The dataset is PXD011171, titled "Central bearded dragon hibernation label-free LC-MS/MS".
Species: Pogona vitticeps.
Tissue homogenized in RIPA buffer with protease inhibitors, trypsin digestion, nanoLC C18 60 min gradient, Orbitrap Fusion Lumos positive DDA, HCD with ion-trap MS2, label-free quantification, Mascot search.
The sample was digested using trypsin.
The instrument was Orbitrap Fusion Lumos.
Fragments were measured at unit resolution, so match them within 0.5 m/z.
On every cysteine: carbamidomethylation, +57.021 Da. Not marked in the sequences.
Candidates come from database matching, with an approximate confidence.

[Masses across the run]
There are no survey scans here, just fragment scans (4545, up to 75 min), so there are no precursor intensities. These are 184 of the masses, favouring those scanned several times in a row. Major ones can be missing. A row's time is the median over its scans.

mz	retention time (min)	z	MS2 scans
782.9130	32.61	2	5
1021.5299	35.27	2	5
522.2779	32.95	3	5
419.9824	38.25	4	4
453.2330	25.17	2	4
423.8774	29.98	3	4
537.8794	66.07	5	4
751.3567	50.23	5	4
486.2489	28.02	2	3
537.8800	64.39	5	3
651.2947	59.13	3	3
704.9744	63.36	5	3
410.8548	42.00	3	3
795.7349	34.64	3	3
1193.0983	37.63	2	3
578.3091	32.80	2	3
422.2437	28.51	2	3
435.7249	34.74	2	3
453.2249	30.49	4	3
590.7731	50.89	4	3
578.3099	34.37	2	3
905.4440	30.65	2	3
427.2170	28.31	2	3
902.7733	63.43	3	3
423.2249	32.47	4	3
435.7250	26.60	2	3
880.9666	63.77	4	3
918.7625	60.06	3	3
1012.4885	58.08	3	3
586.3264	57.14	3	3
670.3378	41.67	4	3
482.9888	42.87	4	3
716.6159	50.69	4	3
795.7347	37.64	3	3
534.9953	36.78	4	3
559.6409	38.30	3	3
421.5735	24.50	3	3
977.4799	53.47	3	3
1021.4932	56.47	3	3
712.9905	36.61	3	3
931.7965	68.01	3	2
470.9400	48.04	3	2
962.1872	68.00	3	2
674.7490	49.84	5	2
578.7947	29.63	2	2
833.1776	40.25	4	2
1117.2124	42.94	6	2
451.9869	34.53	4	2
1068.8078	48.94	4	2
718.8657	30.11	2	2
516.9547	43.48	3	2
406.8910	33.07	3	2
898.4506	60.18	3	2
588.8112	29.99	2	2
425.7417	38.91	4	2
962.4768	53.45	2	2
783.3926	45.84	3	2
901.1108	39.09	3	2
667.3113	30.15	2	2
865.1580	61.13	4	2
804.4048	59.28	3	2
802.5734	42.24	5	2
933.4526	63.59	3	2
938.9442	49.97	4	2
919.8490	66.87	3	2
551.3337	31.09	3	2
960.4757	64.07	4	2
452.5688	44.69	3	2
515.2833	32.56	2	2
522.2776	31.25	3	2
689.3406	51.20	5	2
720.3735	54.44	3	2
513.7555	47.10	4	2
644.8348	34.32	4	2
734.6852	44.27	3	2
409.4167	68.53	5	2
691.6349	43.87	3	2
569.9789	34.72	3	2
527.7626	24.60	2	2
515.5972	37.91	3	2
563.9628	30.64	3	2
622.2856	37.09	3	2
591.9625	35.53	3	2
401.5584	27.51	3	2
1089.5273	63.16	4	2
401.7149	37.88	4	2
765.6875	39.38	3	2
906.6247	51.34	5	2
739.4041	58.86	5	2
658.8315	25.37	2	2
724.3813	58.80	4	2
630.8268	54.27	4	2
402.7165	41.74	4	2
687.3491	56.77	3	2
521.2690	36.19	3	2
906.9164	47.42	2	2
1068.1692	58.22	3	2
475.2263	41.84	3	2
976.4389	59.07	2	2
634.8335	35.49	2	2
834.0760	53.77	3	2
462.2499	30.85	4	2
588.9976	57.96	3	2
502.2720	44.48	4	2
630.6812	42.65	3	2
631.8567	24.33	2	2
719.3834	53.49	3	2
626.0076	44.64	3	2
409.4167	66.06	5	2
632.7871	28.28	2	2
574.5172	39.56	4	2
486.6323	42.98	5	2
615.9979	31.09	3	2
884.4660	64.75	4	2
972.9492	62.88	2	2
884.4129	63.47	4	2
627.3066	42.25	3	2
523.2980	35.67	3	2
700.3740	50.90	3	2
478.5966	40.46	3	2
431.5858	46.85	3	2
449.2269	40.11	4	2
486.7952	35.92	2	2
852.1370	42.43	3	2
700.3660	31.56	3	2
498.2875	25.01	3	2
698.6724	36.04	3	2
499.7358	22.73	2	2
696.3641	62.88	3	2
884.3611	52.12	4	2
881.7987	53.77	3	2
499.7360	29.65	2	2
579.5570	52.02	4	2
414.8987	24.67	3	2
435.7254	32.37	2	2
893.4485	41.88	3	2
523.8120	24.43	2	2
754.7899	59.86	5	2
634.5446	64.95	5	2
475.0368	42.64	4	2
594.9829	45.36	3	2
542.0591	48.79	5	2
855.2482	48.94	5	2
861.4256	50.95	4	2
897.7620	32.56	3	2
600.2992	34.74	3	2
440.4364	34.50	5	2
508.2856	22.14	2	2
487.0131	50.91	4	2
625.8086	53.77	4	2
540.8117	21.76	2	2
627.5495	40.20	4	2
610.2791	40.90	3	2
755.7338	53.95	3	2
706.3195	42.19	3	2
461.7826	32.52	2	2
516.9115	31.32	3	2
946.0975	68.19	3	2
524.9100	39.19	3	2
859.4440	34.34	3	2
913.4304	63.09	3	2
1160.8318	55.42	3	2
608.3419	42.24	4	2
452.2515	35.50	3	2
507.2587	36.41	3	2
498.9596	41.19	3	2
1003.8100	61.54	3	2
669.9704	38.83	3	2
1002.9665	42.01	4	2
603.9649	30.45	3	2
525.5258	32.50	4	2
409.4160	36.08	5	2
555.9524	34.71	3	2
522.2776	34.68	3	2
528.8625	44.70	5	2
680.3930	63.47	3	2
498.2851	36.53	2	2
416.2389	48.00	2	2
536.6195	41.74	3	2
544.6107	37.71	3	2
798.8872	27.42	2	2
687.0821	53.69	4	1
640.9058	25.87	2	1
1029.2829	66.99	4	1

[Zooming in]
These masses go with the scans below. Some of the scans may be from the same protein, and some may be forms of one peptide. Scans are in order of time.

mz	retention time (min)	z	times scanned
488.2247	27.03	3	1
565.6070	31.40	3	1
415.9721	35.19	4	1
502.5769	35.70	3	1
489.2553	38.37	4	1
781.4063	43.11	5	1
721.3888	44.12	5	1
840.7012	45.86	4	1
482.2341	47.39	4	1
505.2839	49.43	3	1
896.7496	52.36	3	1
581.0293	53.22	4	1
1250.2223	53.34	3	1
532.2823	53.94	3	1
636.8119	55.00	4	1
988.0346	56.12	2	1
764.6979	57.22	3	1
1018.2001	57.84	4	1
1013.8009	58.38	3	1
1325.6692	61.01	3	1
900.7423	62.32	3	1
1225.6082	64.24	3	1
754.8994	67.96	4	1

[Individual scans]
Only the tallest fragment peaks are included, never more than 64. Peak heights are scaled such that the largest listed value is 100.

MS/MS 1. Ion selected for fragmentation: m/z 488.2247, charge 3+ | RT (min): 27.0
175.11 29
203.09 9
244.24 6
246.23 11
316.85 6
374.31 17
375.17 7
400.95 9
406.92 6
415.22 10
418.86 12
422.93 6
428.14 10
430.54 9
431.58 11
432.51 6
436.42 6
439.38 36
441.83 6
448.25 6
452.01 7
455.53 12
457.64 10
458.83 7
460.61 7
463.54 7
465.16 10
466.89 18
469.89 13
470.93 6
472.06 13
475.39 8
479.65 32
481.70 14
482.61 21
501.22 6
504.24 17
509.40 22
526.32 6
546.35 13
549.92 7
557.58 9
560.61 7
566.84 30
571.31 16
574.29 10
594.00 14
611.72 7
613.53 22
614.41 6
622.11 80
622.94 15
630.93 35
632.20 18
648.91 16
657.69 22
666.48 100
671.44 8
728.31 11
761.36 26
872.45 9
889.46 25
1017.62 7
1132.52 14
Hits:
  MAQDKQEQEEAR	99%
From: Src substrate cortactin isoform X1 (CTTN, A0ABM5F9F7)
Peak annotations:
175.11	y1
246.23	y2
504.24	y4
632.20	y5
316.85	y5²⁺
761.36	y6
889.46	y7
1017.62	y8
509.40	y8²⁺
1132.52	y9
566.84	y9²⁺
630.93	y10²⁺
666.48	y11²⁺
203.09	b2
574.29	b5
428.14	b4-H2O
482.61	p-H2O³⁺

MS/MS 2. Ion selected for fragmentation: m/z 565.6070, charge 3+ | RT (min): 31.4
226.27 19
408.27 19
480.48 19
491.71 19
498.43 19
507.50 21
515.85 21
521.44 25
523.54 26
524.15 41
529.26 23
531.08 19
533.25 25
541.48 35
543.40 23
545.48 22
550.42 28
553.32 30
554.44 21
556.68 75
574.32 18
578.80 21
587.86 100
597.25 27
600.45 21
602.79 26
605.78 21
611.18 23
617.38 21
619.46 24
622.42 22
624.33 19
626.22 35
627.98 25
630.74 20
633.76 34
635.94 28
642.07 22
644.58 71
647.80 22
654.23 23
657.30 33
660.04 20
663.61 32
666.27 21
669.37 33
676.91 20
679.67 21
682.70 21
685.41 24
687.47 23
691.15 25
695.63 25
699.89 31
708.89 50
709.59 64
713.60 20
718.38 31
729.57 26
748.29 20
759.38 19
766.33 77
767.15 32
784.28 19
Hits:
  YDELQSSSGRDGKPR	99%
From: Protein furry homolog isoform X1 (FRY, A0ABM5FWT4)
Peak annotations:
480.48	y9²⁺
524.15	y10²⁺
587.86	y11²⁺
644.58	y12²⁺
708.89	y13²⁺
766.33	y14²⁺
408.27	b3

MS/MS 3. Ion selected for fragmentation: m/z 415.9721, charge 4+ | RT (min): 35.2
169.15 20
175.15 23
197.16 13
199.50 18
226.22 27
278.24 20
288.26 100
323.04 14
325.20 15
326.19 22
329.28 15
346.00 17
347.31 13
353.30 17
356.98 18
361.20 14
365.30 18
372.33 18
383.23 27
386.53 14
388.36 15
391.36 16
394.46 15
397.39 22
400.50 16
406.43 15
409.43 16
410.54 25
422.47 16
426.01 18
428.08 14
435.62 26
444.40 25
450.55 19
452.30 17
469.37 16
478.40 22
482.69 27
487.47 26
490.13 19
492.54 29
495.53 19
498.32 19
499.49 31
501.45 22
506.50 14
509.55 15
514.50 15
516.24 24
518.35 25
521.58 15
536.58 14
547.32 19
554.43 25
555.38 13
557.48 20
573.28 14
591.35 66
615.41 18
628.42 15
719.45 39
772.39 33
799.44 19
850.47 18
Hits:
  TKPVEAANMKTSDIR	99%
From: Src substrate cortactin isoform X1 (CTTN, A0ABM5F9F7)
Peak annotations:
175.15	y1
288.26	y2
490.13	y4
591.35	y5
719.45	y6
850.47	y7
426.01	y7²⁺
482.69	y8²⁺
518.35	y9²⁺
406.43	b8²⁺

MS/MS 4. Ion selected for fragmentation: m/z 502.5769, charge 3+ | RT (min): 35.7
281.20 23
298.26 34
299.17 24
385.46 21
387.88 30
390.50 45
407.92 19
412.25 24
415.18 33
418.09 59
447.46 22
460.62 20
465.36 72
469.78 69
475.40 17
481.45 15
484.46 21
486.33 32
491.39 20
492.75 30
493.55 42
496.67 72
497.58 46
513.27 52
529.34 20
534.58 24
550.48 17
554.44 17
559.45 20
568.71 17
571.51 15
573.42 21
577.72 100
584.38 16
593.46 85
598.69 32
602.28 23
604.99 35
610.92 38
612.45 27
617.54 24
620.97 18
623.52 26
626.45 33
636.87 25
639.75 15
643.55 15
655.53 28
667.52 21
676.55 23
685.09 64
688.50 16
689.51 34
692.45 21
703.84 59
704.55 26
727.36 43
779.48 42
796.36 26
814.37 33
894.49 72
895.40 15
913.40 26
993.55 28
Hits:
  HCSQVDSVKGFGGK	99%
From: Src substrate cortactin isoform X1 (CTTN, A0ABM5F9F7)
Peak annotations:
465.36	y5
593.46	y6
692.45	y7
779.48	y8
390.50	y8²⁺
894.49	y9
993.55	y10
604.99	y12²⁺
685.09	y13²⁺
298.26	b2
513.27	b4
612.45	b5
727.36	b6
814.37	b7
407.92	b7²⁺
913.40	b8
623.52	b11²⁺
796.36	b7-H2O
584.38	a5
496.67	p-H2O³⁺
895.40	y9 iso1

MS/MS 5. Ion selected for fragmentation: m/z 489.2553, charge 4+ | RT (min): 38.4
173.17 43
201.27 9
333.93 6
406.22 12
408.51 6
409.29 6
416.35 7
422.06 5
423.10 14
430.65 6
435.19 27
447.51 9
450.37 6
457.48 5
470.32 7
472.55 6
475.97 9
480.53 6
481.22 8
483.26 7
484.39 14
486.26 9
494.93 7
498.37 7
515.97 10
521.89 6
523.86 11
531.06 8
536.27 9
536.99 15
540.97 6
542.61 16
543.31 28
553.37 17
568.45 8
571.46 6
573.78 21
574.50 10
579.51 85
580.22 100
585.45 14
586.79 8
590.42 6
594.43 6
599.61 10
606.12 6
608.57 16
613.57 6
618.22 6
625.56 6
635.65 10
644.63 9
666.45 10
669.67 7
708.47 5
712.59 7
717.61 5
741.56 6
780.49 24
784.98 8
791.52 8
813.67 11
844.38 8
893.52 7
Hits:
  TVQGSGHQEHINIHQLR	99%
From: Src substrate cortactin isoform X1 (CTTN, A0ABM5F9F7)
Peak annotations:
416.35	y3
553.37	y4
666.45	y5
780.49	y6
893.52	y7
447.51	y7²⁺
515.97	y8²⁺
580.22	y9²⁺
644.63	y10²⁺
475.97	y11³⁺
741.56	y12²⁺
784.98	y13²⁺
523.86	y13³⁺
813.67	y14²⁺
585.45	y15³⁺
201.27	b2
536.27	y4-NH3
173.17	a2

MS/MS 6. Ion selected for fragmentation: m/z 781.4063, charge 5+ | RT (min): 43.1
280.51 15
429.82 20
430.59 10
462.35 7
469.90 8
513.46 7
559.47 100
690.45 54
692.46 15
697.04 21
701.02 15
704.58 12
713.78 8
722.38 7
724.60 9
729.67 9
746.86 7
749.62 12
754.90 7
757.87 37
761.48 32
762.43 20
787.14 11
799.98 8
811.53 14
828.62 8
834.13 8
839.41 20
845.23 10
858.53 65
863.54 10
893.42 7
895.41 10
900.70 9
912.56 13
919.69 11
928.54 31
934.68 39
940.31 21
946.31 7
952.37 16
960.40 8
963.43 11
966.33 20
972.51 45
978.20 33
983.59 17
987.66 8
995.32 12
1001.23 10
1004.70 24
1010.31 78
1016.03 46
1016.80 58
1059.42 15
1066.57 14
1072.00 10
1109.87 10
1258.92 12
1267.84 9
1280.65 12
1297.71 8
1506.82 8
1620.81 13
Hits:
  QQSINKETPSALKPSITKQQSHTPSTLNPAMPASER	90%
From: Ras/Rap GTPase-activating protein SynGAP isoform X7 (SYNGAP1, A0ABM5FCW4)
Peak annotations:
462.35	y4
559.47	y5
280.51	y5²⁺
690.45	y6
761.48	y7
858.53	y8
429.82	y8²⁺
972.51	y9
828.62	b7
1297.71	b12
713.78	b13²⁺
845.23	b23³⁺
940.31	b26³⁺
978.20	b27³⁺
1016.03	b28³⁺
1072.00	b30³⁺
811.53	b7-NH3
1280.65	b12-NH3
762.43	y7 iso1

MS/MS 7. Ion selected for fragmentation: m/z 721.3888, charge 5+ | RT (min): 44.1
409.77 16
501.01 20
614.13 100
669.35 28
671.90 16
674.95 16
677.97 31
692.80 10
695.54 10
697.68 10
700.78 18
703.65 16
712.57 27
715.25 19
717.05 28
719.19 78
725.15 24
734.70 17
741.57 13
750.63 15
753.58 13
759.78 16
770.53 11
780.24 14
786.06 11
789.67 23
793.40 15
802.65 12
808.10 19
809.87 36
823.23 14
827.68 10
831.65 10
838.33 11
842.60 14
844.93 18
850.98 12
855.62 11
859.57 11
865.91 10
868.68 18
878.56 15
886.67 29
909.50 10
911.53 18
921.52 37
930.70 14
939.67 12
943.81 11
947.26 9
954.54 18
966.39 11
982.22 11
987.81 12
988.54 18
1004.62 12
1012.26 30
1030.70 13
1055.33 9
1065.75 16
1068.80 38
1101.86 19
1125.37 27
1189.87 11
Hits:
  GKSQQLTVSAAQKPRPSSGNLLQPEAPYGPPRSR	90%
From: Ras/Rap GTPase-activating protein SynGAP isoform X7 (SYNGAP1, A0ABM5FCW4)
Peak annotations:
669.35	y6
677.97	y12²⁺
921.52	y26³⁺
842.60	b8
1068.80	b21²⁺
1125.37	b22²⁺
501.01	b10²⁺ or y9²⁺
614.13	y11²⁺ or y17³⁺
868.68	y24³⁺ or b25³⁺
1012.26	y19²⁺ or b20²⁺

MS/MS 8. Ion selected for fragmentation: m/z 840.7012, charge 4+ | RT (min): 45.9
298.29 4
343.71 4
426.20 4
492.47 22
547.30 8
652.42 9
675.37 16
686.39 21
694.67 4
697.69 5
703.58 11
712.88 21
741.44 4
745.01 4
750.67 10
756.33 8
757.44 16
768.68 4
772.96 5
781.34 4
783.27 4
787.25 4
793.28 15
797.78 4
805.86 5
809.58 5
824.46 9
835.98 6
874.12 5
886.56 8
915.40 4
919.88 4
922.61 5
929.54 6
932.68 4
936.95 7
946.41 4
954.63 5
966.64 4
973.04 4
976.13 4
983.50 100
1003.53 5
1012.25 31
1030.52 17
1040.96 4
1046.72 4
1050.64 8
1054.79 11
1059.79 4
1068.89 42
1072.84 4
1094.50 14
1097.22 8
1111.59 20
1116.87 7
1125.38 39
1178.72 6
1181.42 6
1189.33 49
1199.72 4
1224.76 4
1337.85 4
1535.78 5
Against scan 7, this peptide measures about 243.13 Da lighter. Shared peaks include scan 7's b21²⁺ and b22²⁺. Shifted by that mass: scan 7's y6 to 426.20 (y4 here).
Hits:
  GKSQQLTVSAAQKPRPSSGNLLQPEAPYGPPR	90%
From: Ras/Rap GTPase-activating protein SynGAP isoform X7 (SYNGAP1, A0ABM5FCW4)
Peak annotations:
426.20	y4
686.39	y6
343.71	y6²⁺
757.44	y7
886.56	y8
983.50	y9
492.47	y9²⁺
1111.59	y10
1224.76	y11
929.54	b9
1199.72	b12
1012.25	b20²⁺
675.37	b20³⁺
1068.89	b21²⁺
1125.38	b22²⁺
750.67	b22³⁺
1189.33	b23²⁺
793.28	b23³⁺
1094.50	y10-NH3
824.46	b8-H2O
874.12	b17-H2O²⁺
712.88	b14²⁺ or b21³⁺

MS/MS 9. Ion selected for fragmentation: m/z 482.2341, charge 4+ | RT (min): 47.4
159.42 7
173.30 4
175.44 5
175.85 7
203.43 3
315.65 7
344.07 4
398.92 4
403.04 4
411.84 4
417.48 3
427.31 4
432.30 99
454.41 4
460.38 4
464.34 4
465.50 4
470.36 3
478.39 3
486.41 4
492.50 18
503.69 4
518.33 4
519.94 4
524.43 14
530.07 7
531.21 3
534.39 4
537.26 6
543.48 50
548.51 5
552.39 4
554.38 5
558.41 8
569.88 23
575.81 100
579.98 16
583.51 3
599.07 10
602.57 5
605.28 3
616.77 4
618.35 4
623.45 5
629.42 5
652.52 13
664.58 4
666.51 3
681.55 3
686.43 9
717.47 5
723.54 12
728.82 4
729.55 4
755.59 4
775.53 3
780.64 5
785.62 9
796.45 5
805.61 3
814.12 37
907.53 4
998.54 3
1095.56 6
Hits:
  MAPGLERLPSGMGHGMER	99%
From: Heterogeneous nuclear ribonucleoprotein M isoform X2 (HNRNPM, A0A6J0SJE8)
Peak annotations:
492.50	y4
629.42	y5
686.43	y6
530.07	y10²⁺
664.58	y12²⁺
785.62	y14²⁺
814.12	y15²⁺
203.43	b2
470.36	b5
755.59	b7

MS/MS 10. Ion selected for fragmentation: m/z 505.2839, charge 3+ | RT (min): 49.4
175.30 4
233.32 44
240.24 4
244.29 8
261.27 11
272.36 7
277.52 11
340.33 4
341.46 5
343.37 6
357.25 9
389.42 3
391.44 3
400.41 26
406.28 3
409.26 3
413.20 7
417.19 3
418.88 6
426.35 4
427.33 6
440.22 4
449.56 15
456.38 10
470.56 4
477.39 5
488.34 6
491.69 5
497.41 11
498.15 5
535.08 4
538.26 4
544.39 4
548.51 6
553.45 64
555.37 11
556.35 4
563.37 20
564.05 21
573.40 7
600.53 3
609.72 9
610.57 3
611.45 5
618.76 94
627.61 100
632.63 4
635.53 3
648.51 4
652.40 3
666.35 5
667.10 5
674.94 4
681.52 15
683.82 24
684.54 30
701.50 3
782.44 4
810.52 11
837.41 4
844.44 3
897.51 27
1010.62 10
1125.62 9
Hits:
  FLQDLSEKPLAPR	99%
From: AMP deaminase (AMPD2, A0A6J0ULL4)
Peak annotations:
175.30	y1
272.36	y2
343.37	y3
456.38	y4
553.45	y5
277.52	y5²⁺
681.52	y6
341.46	y6²⁺
810.52	y7
897.51	y8
449.56	y8²⁺
1010.62	y9
1125.62	y10
563.37	y10²⁺
627.61	y11²⁺
683.82	y12²⁺
261.27	b2
389.42	b3
233.32	a2

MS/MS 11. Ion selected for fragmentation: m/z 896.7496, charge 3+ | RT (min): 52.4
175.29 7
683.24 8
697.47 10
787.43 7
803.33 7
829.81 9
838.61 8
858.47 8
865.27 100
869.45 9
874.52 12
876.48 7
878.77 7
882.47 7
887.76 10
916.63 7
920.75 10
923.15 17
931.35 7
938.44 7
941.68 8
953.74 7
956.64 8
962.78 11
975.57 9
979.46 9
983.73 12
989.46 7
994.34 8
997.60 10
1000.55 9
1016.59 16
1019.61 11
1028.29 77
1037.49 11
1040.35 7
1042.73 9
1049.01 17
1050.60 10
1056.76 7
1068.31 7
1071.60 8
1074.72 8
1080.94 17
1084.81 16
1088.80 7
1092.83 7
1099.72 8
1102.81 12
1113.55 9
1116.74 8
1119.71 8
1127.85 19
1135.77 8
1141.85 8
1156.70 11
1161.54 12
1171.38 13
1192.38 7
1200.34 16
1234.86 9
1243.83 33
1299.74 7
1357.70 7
Hits:
  TTSGSSLPIGINRQDFDSDCYAQR	90%
From: Rap guanine nucleotide exchange factor 1 isoform X1 (RAPGEF1, A0ABM5F6G4)
Peak annotations:
697.47	y5
1161.54	y9
923.15	y15²⁺
979.46	y16²⁺
1028.29	y17²⁺
1084.81	y18²⁺
1127.85	y19²⁺
1171.38	y20²⁺
1200.34	y21²⁺
1243.83	y22²⁺
882.47	y7-NH3

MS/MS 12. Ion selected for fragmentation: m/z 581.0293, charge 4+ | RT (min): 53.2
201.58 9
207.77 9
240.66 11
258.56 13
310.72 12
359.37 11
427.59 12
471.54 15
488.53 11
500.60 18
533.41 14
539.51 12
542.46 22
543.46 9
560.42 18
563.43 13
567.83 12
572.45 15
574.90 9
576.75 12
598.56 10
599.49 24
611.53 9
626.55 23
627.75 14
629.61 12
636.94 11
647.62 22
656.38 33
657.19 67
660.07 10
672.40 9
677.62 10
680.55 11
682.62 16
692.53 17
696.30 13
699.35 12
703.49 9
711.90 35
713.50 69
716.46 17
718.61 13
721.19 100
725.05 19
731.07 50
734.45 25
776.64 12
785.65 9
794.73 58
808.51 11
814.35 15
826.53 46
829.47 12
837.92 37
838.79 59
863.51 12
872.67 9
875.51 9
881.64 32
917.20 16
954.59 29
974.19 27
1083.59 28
Hits:
  MDKNASSFEDIEKLSSTYQK	99%
From: Src substrate cortactin isoform X1 (CTTN, A0ABM5F9F7)
Peak annotations:
539.51	y4
626.55	y5
713.50	y6
826.53	y7
954.59	y8
1083.59	y9
656.38	y11²⁺
721.19	y12²⁺
794.73	y13²⁺
837.92	y14²⁺
917.20	y16²⁺
974.19	y17²⁺
731.07	y19³⁺
560.42	b5
734.45	b7
563.43	b10²⁺
716.46	b7-H2O
863.51	b8-H2O
542.46	b5-H2O or y9²⁺
881.64	y15²⁺ or b8
576.75	p-H2O⁴⁺

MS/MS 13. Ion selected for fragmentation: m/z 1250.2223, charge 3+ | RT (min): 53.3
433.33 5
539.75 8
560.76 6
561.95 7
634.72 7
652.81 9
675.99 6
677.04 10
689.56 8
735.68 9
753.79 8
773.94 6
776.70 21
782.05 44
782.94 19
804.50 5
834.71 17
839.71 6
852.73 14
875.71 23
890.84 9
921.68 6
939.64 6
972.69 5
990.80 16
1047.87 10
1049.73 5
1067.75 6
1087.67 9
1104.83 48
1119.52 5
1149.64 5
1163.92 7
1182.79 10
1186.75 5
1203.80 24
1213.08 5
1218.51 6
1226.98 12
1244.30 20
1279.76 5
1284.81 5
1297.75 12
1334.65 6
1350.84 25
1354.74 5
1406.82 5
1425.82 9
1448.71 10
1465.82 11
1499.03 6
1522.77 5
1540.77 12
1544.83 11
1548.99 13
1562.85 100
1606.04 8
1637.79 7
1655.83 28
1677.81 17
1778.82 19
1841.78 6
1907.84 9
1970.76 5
Hits:
  ATAGHTITVSQDDGADDWETDPDFVNDVSEKEQR	99%
From: Src substrate cortactin isoform X1 (CTTN, A0ABM5F9F7)
Peak annotations:
689.56	y5
776.70	y6
875.71	y7
990.80	y8
1104.83	y9
1203.80	y10
1350.84	y11
675.99	y11²⁺
1465.82	y12
1562.85	y13
782.05	y13²⁺
1677.81	y14
839.71	y14²⁺
1907.84	y16
1047.87	y17²⁺
1499.03	y26²⁺
1606.04	y28²⁺
753.79	b8
852.73	b9
939.64	b10
1067.75	b11
1182.79	b12
1297.75	b13
1354.74	b14
1425.82	b15
1540.77	b16
1655.83	b17
1841.78	b18
972.69	y8-H2O
1087.67	y9-NH3
1186.75	y10-NH3
1544.83	y13-H2O
735.68	b8-H2O
834.71	b9-H2O
1049.73	b11-H2O
1279.76	b13-H2O
1522.77	b16-H2O
1637.79	b17-H2O
1226.98	y21²⁺ or y33³⁺
1778.82	y15 or b33-H2O²⁺

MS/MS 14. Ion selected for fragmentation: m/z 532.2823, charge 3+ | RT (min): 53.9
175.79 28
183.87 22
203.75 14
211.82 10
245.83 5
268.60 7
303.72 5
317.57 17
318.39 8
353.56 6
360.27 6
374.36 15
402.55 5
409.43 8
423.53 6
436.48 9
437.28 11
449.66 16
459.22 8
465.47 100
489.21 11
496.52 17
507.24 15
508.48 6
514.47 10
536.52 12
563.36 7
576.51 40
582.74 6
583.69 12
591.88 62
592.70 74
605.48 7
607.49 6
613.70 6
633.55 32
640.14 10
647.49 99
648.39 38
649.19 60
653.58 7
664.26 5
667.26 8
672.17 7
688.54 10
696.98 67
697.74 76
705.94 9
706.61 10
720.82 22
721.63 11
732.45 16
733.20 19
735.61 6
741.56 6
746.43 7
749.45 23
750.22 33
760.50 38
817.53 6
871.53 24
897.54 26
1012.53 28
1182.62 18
Hits:
  MAPLGIDHLASSINR	99%
From: Heterogeneous nuclear ribonucleoprotein M isoform X2 (HNRNPM, A0A6J0SJE8)
Peak annotations:
489.21	y4
576.51	y5
647.49	y6
760.50	y7
897.54	y8
449.66	y8²⁺
1012.53	y9
507.24	y9²⁺
563.36	y10²⁺
1182.62	y11
591.88	y11²⁺
696.98	y13²⁺
732.45	y14²⁺
817.53	b8-H2O
409.43	b8-H2O²⁺

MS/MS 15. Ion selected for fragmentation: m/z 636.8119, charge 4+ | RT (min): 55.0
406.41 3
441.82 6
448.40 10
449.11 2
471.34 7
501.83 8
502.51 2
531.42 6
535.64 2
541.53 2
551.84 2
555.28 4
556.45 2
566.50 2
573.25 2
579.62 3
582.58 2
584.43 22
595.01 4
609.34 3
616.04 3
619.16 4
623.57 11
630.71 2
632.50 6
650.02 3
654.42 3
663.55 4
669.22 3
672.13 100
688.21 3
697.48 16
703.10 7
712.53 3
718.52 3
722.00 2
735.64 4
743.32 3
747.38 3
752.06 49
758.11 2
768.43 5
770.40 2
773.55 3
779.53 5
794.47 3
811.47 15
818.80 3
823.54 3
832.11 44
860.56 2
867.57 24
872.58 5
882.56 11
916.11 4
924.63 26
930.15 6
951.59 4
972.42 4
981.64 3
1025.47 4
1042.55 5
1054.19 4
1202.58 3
Hits:
  KGDGILLNACCPGWVRTDMAGPR	99%
From: carbonyl reductase (NADPH) (LOC110076821, A0A6J0T904)
Peak annotations:
531.42	y5
747.38	y7
623.57	y11²⁺
672.13	y12²⁺
448.40	y12³⁺
752.06	y13²⁺
832.11	y14²⁺
867.57	y15²⁺
924.63	y16²⁺
471.34	b5
584.43	b6
697.48	b7
811.47	b8
882.56	b9
1042.55	b10
1202.58	b11
794.47	b8-NH3

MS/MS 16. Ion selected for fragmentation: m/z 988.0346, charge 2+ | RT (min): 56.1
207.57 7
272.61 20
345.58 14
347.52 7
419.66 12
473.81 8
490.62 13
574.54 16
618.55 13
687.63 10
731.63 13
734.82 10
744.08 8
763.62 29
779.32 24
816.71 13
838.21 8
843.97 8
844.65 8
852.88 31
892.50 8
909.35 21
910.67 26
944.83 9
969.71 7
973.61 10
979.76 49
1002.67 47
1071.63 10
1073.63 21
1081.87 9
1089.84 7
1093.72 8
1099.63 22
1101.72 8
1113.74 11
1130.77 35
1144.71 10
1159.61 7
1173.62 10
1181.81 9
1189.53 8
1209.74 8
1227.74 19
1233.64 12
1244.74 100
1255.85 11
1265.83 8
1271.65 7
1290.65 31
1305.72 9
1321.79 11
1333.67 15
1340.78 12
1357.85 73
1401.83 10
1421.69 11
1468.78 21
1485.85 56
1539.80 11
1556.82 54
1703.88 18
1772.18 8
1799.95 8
Hits:
  SALFAQLNQGEEITKGLR	99%
From: Adenylyl cyclase-associated protein (CAP2, A0A6J0V8N1)
Peak annotations:
345.58	y3
574.54	y5
687.63	y6
816.71	y7
1002.67	y9
1130.77	y10
1244.74	y11
1357.85	y12
1485.85	y13
1556.82	y14
779.32	y14²⁺
1703.88	y15
852.88	y15²⁺
909.35	y16²⁺
944.83	y17²⁺
490.62	b5
618.55	b6
731.63	b7
973.61	b9
1159.61	b11
1401.83	b13
844.65	b16²⁺
1113.74	y10-NH3
1227.74	y11-NH3
1340.78	y12-NH3
1799.95	y16-NH3
1271.65	b12-NH3

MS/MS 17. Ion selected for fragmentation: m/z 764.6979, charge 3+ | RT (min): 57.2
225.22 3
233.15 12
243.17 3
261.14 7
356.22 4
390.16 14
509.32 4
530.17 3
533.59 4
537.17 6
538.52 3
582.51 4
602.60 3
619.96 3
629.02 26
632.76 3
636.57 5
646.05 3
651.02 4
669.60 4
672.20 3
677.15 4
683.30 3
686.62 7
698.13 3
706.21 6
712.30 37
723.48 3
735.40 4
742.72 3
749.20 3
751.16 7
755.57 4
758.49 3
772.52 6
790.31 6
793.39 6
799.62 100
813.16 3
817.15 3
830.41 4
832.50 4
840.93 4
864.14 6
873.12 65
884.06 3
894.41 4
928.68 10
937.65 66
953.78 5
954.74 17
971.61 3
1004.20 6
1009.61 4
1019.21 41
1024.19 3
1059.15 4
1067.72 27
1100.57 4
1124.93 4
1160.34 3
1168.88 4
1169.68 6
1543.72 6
Hits:
  SAPYEFPEDSPIEQLEERR	99%
From: AMP deaminase (AMPD2, A0A6J0ULL4)
Peak annotations:
830.41	y6
1169.68	y9
629.02	y10²⁺
686.62	y11²⁺
751.16	y12²⁺
799.62	y13²⁺
873.12	y14²⁺
937.65	y15²⁺
1019.21	y16²⁺
1067.72	y17²⁺
712.30	y17³⁺
928.68	y15-H2O²⁺
530.17	b5-H2O

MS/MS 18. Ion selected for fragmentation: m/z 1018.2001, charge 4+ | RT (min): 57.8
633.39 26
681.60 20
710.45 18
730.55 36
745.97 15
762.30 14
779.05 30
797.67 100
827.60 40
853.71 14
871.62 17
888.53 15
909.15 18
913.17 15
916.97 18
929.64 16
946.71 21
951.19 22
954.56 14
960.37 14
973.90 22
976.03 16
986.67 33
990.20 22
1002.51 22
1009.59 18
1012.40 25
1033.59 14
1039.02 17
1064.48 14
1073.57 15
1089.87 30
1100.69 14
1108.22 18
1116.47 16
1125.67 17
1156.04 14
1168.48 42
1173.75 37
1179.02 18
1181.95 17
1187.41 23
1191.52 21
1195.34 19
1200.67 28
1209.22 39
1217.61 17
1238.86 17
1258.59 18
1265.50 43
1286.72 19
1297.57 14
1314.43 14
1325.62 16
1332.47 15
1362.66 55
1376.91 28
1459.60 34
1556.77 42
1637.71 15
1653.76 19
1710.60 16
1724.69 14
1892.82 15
Hits:
  MGDM[Oxidation]GPRGALNMGDAFSPAPAGNQGPPPPPPMMGMNMNSR	35%
  MGDMGPRGALNM[Oxidation]GDAFSPAPAGNQGPPPPPPMMGMNMNSR	35%
  M[Oxidation]GDMGPRGALNMGDAFSPAPAGNQGPPPPPPMMGMNMNSR	20%
Positional isomers that this scan does not fully resolve.
From: Paraspeckle component 1 (PSPC1, A0A6J0UC87)
Peak annotations, taking the likeliest candidate:
1168.48	y10
1265.50	y11
633.39	y11²⁺
1362.66	y12
1459.60	y13
730.55	y13²⁺
1556.77	y14
779.05	y14²⁺
1653.76	y15
827.60	y15²⁺
1710.60	y16
1089.87	y21²⁺
1173.75	y23²⁺
1156.04	y34³⁺
1002.51	b10
710.45	b14²⁺
745.97	b15²⁺
1637.71	b16
1724.69	b17
1892.82	b19
1209.22	b25²⁺
986.67	b20-H2O²⁺
1116.47	b11 or b23²⁺

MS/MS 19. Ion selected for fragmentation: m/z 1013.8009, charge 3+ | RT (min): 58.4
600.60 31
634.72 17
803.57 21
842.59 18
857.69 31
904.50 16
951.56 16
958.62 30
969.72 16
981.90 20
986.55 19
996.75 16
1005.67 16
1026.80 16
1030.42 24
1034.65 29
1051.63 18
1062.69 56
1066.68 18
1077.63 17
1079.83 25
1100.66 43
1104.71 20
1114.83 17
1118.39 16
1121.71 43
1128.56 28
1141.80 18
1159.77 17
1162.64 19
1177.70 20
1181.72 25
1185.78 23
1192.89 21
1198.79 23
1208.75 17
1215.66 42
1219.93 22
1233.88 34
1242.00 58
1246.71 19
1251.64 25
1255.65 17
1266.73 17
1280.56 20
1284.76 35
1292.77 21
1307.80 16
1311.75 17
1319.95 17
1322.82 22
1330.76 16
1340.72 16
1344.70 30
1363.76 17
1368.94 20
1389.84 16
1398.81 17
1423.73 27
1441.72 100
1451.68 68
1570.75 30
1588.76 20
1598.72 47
Hits:
  SLAESEMRSAPYEFPEDSPIEQLEER	90%
From: AMP deaminase (AMPD2, A0A6J0ULL4)
Peak annotations:
803.57	y6
1100.66	y9
1215.66	y10
1344.70	y11
1441.72	y12
1588.76	y13
904.50	b8
1322.82	b12
1451.68	b13
1598.72	b14
1062.69	b19²⁺
1368.94	b24²⁺

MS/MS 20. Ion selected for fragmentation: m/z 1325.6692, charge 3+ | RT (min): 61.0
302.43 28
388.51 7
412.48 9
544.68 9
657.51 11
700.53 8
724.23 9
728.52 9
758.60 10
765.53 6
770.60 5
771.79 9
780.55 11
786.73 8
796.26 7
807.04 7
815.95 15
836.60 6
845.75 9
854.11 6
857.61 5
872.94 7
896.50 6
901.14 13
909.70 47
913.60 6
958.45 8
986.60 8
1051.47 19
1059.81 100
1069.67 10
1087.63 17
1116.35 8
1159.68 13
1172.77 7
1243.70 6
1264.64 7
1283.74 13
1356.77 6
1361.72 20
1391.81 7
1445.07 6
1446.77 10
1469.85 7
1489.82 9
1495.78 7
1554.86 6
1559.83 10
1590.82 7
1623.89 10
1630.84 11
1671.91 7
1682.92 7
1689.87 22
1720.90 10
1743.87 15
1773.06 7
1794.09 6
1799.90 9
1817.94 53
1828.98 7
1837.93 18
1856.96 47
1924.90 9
Hits:
  ATKSPDEGAETPVYLALLPPGANGPHGQFVSDKTVQPW	99%
From: carbonyl reductase (NADPH) (LOC110076821, A0A6J0T904)
Peak annotations:
302.43	y2
758.60	y6
1059.81	y9
1391.81	y12
1682.92	y15
1924.90	y18
1445.07	y27²⁺
1623.89	y31²⁺
388.51	b4
857.61	b9
986.60	b10
1087.63	b11
544.68	b11²⁺
1283.74	b13
1446.77	b14
724.23	b14²⁺
780.55	b15²⁺
1630.84	b16
815.95	b16²⁺
1743.87	b17
1856.96	b18
1069.67	b11-H2O
958.45	a10
1051.47	y20-H2O²⁺ or y20-NH3²⁺
1116.35	b33³⁺ or y21²⁺
1559.83	b15 or y29²⁺

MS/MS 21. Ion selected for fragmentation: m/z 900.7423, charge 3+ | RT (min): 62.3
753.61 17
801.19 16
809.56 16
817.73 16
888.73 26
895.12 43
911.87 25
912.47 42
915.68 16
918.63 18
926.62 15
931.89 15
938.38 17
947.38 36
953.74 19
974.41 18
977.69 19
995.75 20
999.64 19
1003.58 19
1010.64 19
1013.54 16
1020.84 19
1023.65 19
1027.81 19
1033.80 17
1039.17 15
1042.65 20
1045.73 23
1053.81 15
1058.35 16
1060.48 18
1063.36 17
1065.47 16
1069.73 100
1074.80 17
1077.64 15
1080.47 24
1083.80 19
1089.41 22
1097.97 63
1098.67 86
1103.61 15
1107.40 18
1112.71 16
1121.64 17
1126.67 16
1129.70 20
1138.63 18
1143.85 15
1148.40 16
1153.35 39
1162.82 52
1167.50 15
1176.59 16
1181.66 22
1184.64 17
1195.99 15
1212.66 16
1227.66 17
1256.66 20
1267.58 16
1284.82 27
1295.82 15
Hits:
  MGGMEGPFAGMENLGRFPSGMNLGSR	99%
From: Heterogeneous nuclear ribonucleoprotein M isoform X2 (HNRNPM, A0A6J0SJE8)
Peak annotations:
918.63	y9
1065.47	y10
753.61	y14²⁺
947.38	y18²⁺
1069.73	y20²⁺
1097.97	y21²⁺
1162.82	y22²⁺
1256.66	y24²⁺
895.12	p-H2O³⁺

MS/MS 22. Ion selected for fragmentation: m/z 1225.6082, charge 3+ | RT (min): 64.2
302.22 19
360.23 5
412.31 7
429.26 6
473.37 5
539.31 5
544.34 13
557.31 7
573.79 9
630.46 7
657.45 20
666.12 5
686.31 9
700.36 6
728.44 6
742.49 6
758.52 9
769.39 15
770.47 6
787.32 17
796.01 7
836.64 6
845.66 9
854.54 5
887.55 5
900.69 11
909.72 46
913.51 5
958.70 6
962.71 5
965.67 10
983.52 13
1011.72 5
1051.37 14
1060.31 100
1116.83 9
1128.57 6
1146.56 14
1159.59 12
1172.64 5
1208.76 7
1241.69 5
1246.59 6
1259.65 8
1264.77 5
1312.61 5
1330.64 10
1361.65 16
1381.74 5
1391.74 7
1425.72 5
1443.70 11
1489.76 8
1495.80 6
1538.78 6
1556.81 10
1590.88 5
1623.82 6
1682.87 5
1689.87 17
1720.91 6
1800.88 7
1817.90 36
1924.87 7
Compared with scan 20, this peptide measures about 300.18 Da lighter. Shared peaks include that scan's y2, y6, y12, y15 and y18. Moved by the same mass: that scan's b9 to 557.31 (b6 here), b10 to 686.31 (b7 here), b11 to 787.32 (b8 here), b13 to 983.52 (b10 here), b14 to 1146.56 (b11 here).
Hits:
  SPDEGAETPVYLALLPPGANGPHGQFVSDKTVQPW	98%
From: carbonyl reductase (NADPH) (LOC110076821, A0A6J0T904)
Peak annotations:
302.22	y2
630.46	y5
758.52	y6
1391.74	y12
1682.87	y15
1924.87	y18
1011.72	y19²⁺
1060.31	y20²⁺
1116.83	y21²⁺
1208.76	y23²⁺
429.26	b4
557.31	b6
686.31	b7
787.32	b8
983.52	b10
1146.56	b11
573.79	b11²⁺
1259.65	b12
1330.64	b13
1443.70	b14
1556.81	b15
412.31	y3-H2O
539.31	b6-H2O
769.39	b8-H2O
1128.57	b11-H2O
1241.69	b12-H2O
1312.61	b13-H2O
1425.72	b14-H2O
1538.78	b15-H2O
1051.37	y20-H2O²⁺ or y20-NH3²⁺
770.47	b8-H2O iso1

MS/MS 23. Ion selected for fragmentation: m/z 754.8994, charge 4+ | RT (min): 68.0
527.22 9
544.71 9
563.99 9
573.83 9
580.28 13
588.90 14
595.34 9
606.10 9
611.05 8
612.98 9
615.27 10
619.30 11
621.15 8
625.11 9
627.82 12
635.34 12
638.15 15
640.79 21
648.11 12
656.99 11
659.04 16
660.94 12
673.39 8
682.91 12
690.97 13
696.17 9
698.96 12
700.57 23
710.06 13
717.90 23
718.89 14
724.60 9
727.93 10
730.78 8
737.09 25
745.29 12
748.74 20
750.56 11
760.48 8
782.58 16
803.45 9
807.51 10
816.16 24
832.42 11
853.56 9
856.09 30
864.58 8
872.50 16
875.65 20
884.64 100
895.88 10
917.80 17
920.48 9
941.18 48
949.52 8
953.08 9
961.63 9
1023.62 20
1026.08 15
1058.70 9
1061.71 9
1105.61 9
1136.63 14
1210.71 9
Hits:
  GLSGPADPLSAGILGFEDNFNALSLEKKR	99%
From: phosphoinositide 5-phosphatase (OCRL, A0ABM5EWU5)
Peak annotations:
673.39	y5
760.48	y6
1058.70	y9
856.09	y14²⁺
884.64	y15²⁺
941.18	y16²⁺
1026.08	y18²⁺
1061.71	y19²⁺
1023.62	b12
1136.63	b13
580.28	b7-H2O
750.56	p-H2O⁴⁺

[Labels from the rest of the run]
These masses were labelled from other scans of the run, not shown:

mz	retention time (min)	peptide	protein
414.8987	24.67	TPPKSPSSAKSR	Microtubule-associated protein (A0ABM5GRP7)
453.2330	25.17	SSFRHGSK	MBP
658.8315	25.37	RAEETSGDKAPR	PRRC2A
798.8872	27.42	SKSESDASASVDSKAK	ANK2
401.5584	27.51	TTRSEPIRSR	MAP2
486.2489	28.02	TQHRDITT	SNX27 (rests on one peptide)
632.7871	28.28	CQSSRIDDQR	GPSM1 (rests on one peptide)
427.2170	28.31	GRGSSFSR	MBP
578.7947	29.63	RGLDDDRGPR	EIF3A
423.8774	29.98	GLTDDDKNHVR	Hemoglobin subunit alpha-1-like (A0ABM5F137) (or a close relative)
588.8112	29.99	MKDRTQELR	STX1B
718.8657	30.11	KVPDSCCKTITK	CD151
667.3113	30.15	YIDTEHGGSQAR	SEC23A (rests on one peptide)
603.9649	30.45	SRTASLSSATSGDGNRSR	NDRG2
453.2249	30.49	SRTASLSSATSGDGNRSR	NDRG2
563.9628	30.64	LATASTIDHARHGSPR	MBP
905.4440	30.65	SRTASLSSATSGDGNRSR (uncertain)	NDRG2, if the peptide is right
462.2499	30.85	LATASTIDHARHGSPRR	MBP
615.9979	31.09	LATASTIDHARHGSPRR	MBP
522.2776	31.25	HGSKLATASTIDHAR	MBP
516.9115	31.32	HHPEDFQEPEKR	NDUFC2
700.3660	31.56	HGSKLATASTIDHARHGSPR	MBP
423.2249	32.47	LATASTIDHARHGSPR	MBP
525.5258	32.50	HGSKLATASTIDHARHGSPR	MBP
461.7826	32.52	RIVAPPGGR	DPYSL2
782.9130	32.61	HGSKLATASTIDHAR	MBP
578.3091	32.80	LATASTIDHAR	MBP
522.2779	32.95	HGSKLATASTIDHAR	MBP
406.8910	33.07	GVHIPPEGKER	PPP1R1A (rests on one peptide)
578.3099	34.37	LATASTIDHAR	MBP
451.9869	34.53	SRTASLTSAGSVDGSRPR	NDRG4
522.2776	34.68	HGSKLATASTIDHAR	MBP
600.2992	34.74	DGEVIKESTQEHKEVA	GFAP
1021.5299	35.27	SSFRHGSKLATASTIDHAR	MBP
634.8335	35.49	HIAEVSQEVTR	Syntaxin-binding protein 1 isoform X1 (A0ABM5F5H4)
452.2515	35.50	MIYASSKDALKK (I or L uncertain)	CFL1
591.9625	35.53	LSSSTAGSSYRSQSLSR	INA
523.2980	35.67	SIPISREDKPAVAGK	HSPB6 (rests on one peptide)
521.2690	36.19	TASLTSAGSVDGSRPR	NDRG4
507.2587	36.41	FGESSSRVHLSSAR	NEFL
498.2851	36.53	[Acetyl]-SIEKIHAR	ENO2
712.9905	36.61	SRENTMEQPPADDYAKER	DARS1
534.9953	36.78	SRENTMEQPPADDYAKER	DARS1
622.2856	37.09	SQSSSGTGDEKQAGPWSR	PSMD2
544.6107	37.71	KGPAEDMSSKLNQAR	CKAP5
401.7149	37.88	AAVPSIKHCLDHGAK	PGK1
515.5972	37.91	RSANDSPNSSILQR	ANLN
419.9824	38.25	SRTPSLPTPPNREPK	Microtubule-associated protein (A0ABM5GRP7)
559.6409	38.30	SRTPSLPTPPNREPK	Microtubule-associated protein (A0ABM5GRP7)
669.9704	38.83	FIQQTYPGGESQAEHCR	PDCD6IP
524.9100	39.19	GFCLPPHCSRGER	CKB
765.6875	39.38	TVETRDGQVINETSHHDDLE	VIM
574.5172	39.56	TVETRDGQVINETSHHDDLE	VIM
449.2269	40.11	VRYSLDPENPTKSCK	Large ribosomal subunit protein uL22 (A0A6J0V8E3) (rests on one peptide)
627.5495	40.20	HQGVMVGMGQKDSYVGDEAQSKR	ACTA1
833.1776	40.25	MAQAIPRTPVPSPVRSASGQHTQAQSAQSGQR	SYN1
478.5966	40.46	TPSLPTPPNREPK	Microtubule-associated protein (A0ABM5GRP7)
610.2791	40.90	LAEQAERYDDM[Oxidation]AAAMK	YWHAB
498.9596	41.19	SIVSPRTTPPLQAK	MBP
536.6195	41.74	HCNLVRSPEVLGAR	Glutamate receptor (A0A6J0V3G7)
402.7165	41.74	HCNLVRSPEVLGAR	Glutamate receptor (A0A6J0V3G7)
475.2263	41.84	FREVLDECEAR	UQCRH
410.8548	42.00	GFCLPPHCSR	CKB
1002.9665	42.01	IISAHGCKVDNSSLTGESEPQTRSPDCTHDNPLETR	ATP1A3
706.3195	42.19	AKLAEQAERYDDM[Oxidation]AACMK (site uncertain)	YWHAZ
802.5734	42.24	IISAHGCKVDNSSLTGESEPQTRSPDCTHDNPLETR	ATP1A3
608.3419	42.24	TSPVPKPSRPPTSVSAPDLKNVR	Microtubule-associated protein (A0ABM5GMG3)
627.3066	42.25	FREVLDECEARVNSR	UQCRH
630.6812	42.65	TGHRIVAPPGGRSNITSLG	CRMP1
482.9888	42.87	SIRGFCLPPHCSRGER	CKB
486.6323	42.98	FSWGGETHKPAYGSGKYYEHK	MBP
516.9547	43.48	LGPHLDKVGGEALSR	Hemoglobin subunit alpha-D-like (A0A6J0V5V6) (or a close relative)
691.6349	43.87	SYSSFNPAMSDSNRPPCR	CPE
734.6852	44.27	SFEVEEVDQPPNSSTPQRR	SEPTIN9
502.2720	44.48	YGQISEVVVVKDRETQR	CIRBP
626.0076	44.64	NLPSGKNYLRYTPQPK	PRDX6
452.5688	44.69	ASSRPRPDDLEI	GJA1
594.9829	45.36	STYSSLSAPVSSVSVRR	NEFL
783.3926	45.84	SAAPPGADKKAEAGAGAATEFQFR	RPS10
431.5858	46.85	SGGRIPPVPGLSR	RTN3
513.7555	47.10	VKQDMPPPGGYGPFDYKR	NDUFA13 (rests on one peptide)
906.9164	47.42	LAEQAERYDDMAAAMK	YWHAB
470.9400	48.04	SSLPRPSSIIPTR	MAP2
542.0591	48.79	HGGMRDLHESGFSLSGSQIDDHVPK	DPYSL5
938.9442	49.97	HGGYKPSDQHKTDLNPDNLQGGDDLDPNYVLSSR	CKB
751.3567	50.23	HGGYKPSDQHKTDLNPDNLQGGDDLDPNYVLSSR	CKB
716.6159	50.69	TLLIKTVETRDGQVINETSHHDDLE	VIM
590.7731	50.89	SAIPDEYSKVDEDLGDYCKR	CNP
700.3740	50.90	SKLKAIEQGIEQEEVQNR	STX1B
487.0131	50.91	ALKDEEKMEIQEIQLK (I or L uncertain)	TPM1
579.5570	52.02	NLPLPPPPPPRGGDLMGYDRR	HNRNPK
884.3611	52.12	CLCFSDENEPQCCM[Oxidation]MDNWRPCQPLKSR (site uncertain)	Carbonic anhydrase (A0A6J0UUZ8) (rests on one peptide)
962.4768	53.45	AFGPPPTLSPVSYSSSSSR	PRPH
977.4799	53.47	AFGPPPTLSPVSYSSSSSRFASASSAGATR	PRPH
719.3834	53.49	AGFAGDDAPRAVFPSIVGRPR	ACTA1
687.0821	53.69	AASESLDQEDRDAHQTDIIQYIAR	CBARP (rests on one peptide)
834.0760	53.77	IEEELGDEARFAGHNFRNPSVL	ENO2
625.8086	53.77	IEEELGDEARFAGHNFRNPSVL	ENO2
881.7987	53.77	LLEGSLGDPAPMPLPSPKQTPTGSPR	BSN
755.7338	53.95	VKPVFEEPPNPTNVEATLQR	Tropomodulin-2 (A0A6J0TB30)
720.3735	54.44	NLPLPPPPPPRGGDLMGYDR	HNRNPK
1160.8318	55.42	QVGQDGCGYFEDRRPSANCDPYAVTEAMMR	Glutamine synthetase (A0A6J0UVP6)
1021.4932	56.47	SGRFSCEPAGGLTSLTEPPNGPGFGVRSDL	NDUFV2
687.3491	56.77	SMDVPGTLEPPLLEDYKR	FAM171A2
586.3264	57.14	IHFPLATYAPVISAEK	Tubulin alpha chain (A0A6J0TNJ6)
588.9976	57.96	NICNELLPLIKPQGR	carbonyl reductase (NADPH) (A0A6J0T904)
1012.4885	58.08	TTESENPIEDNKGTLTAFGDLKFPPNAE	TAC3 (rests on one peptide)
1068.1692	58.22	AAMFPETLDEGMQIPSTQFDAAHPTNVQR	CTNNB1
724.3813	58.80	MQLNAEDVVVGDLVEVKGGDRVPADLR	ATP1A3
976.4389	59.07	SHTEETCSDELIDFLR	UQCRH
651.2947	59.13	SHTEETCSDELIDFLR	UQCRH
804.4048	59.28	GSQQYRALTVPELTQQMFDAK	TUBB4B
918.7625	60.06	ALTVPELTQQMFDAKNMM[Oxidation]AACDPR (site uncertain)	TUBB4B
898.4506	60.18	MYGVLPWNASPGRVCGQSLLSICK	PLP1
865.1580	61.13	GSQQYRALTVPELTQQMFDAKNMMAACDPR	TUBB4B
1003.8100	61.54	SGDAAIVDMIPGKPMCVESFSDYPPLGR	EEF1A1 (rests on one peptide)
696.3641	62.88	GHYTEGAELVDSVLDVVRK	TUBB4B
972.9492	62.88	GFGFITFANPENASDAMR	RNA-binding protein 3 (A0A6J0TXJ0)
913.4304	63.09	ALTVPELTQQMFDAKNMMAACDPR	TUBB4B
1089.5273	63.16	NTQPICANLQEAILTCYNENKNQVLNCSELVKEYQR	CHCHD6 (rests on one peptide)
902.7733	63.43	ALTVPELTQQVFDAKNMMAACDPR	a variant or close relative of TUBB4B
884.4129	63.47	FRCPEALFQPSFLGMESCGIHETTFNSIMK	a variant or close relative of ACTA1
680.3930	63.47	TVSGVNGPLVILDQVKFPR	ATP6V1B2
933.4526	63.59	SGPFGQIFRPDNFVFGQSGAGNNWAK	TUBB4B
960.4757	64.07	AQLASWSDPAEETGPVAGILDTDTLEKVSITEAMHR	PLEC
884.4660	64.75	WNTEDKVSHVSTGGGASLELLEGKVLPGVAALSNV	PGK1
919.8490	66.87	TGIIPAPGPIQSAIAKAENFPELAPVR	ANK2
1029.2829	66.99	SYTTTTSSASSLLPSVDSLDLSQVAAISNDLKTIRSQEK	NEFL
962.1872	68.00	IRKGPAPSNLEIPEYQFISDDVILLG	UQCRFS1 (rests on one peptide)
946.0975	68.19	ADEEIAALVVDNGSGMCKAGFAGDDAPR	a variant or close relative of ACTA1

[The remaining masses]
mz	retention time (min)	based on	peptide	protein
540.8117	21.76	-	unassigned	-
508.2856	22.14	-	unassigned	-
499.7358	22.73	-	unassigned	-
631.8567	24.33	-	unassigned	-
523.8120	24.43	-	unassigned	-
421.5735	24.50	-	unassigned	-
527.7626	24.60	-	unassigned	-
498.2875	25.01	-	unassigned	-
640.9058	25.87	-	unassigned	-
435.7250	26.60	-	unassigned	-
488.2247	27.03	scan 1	MAQDKQEQEEAR	CTTN
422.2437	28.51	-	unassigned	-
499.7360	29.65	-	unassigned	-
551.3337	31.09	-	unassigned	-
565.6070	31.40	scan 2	YDELQSSSGRDGKPR	FRY
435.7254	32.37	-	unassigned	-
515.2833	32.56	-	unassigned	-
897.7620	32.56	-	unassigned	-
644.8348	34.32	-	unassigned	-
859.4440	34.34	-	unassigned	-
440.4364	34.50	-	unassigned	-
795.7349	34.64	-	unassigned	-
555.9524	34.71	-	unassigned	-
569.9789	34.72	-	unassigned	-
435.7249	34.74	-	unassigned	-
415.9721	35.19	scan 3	TKPVEAANMKTSDIR	CTTN
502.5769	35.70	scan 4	HCSQVDSVKGFGGK	CTTN
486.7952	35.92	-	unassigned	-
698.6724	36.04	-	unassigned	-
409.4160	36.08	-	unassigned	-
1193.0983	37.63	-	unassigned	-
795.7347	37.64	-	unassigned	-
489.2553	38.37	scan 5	TVQGSGHQEHINIHQLR	CTTN
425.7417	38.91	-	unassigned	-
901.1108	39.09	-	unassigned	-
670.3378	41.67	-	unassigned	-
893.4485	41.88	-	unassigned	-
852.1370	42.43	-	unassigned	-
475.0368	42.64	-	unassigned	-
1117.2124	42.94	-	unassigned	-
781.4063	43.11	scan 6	QQSINKETPSALKPSITKQQSHTPSTLNPAMPASER	SYNGAP1
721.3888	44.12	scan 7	GKSQQLTVSAAQKPRPSSGNLLQPEAPYGPPRSR	SYNGAP1
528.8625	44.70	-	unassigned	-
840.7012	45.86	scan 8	GKSQQLTVSAAQKPRPSSGNLLQPEAPYGPPR	SYNGAP1
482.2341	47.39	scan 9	MAPGLERLPSGMGHGMER	HNRNPM
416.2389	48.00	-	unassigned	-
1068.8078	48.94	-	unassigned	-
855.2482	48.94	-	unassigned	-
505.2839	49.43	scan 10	FLQDLSEKPLAPR	AMPD2
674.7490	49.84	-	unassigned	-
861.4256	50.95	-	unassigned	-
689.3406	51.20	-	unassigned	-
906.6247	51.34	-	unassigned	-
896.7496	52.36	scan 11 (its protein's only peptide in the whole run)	TTSGSSLPIGINRQDFDSDCYAQR	RAPGEF1 (rests on one peptide)
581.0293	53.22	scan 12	MDKNASSFEDIEKLSSTYQK	CTTN
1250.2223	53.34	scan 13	ATAGHTITVSQDDGADDWETDPDFVNDVSEKEQR	CTTN
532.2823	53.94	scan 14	MAPLGIDHLASSINR	HNRNPM
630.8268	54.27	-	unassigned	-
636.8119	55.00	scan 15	KGDGILLNACCPGWVRTDMAGPR	carbonyl reductase (NADPH) (A0A6J0T904)
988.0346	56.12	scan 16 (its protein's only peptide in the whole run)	SALFAQLNQGEEITKGLR	CAP2 (rests on one peptide)
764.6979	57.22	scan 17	SAPYEFPEDSPIEQLEERR	AMPD2
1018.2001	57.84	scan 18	MGDM[Oxidation]GPRGALNMGDAFSPAPAGNQGPPPPPPMMGMNMNSR (site uncertain)	PSPC1
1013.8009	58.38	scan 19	SLAESEMRSAPYEFPEDSPIEQLEER	AMPD2
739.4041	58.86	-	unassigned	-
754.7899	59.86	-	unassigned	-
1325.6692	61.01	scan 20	ATKSPDEGAETPVYLALLPPGANGPHGQFVSDKTVQPW	carbonyl reductase (NADPH) (A0A6J0T904)
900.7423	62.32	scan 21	MGGMEGPFAGMENLGRFPSGMNLGSR	HNRNPM
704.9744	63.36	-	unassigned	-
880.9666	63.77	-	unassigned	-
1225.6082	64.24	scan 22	SPDEGAETPVYLALLPPGANGPHGQFVSDKTVQPW	carbonyl reductase (NADPH) (A0A6J0T904)
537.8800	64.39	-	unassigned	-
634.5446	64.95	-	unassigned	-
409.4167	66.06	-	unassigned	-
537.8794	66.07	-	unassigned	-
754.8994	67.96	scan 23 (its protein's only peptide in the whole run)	GLSGPADPLSAGILGFEDNFNALSLEKKR	OCRL (rests on one peptide)
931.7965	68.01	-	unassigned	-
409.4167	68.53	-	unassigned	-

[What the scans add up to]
- Scans 1, 3, 4, 5, 12 and 13: 6 peptides of Src substrate cortactin isoform X1 (CTTN, A0ABM5F9F7). These scans cover residues 4-37, 42-58, 110-123, 316-350 and 376-387 of its 550 residues.
- Scans 6, 7 and 8: 3 peptides of Ras/Rap GTPase-activating protein SynGAP isoform X7 (SYNGAP1, A0ABM5FCW4). These scans cover residues 997-1066 of its 1258 residues.
- Scans 9, 14 and 21: 3 peptides of Heterogeneous nuclear ribonucleoprotein M isoform X2 (HNRNPM, A0A6J0SJE8). These scans cover residues 360-385, 435-452 and 481-495 of its 755 residues.
- Scans 10, 17 and 19: 3 peptides of AMP deaminase (AMPD2, A0A6J0ULL4). These scans cover residues 76-102 and 212-224 of its 824 residues.
- Scans 15, 20 and 22: 3 peptides of carbonyl reductase (NADPH) (LOC110076821, A0A6J0T904). These scans cover residues 216-276 of its 276 residues.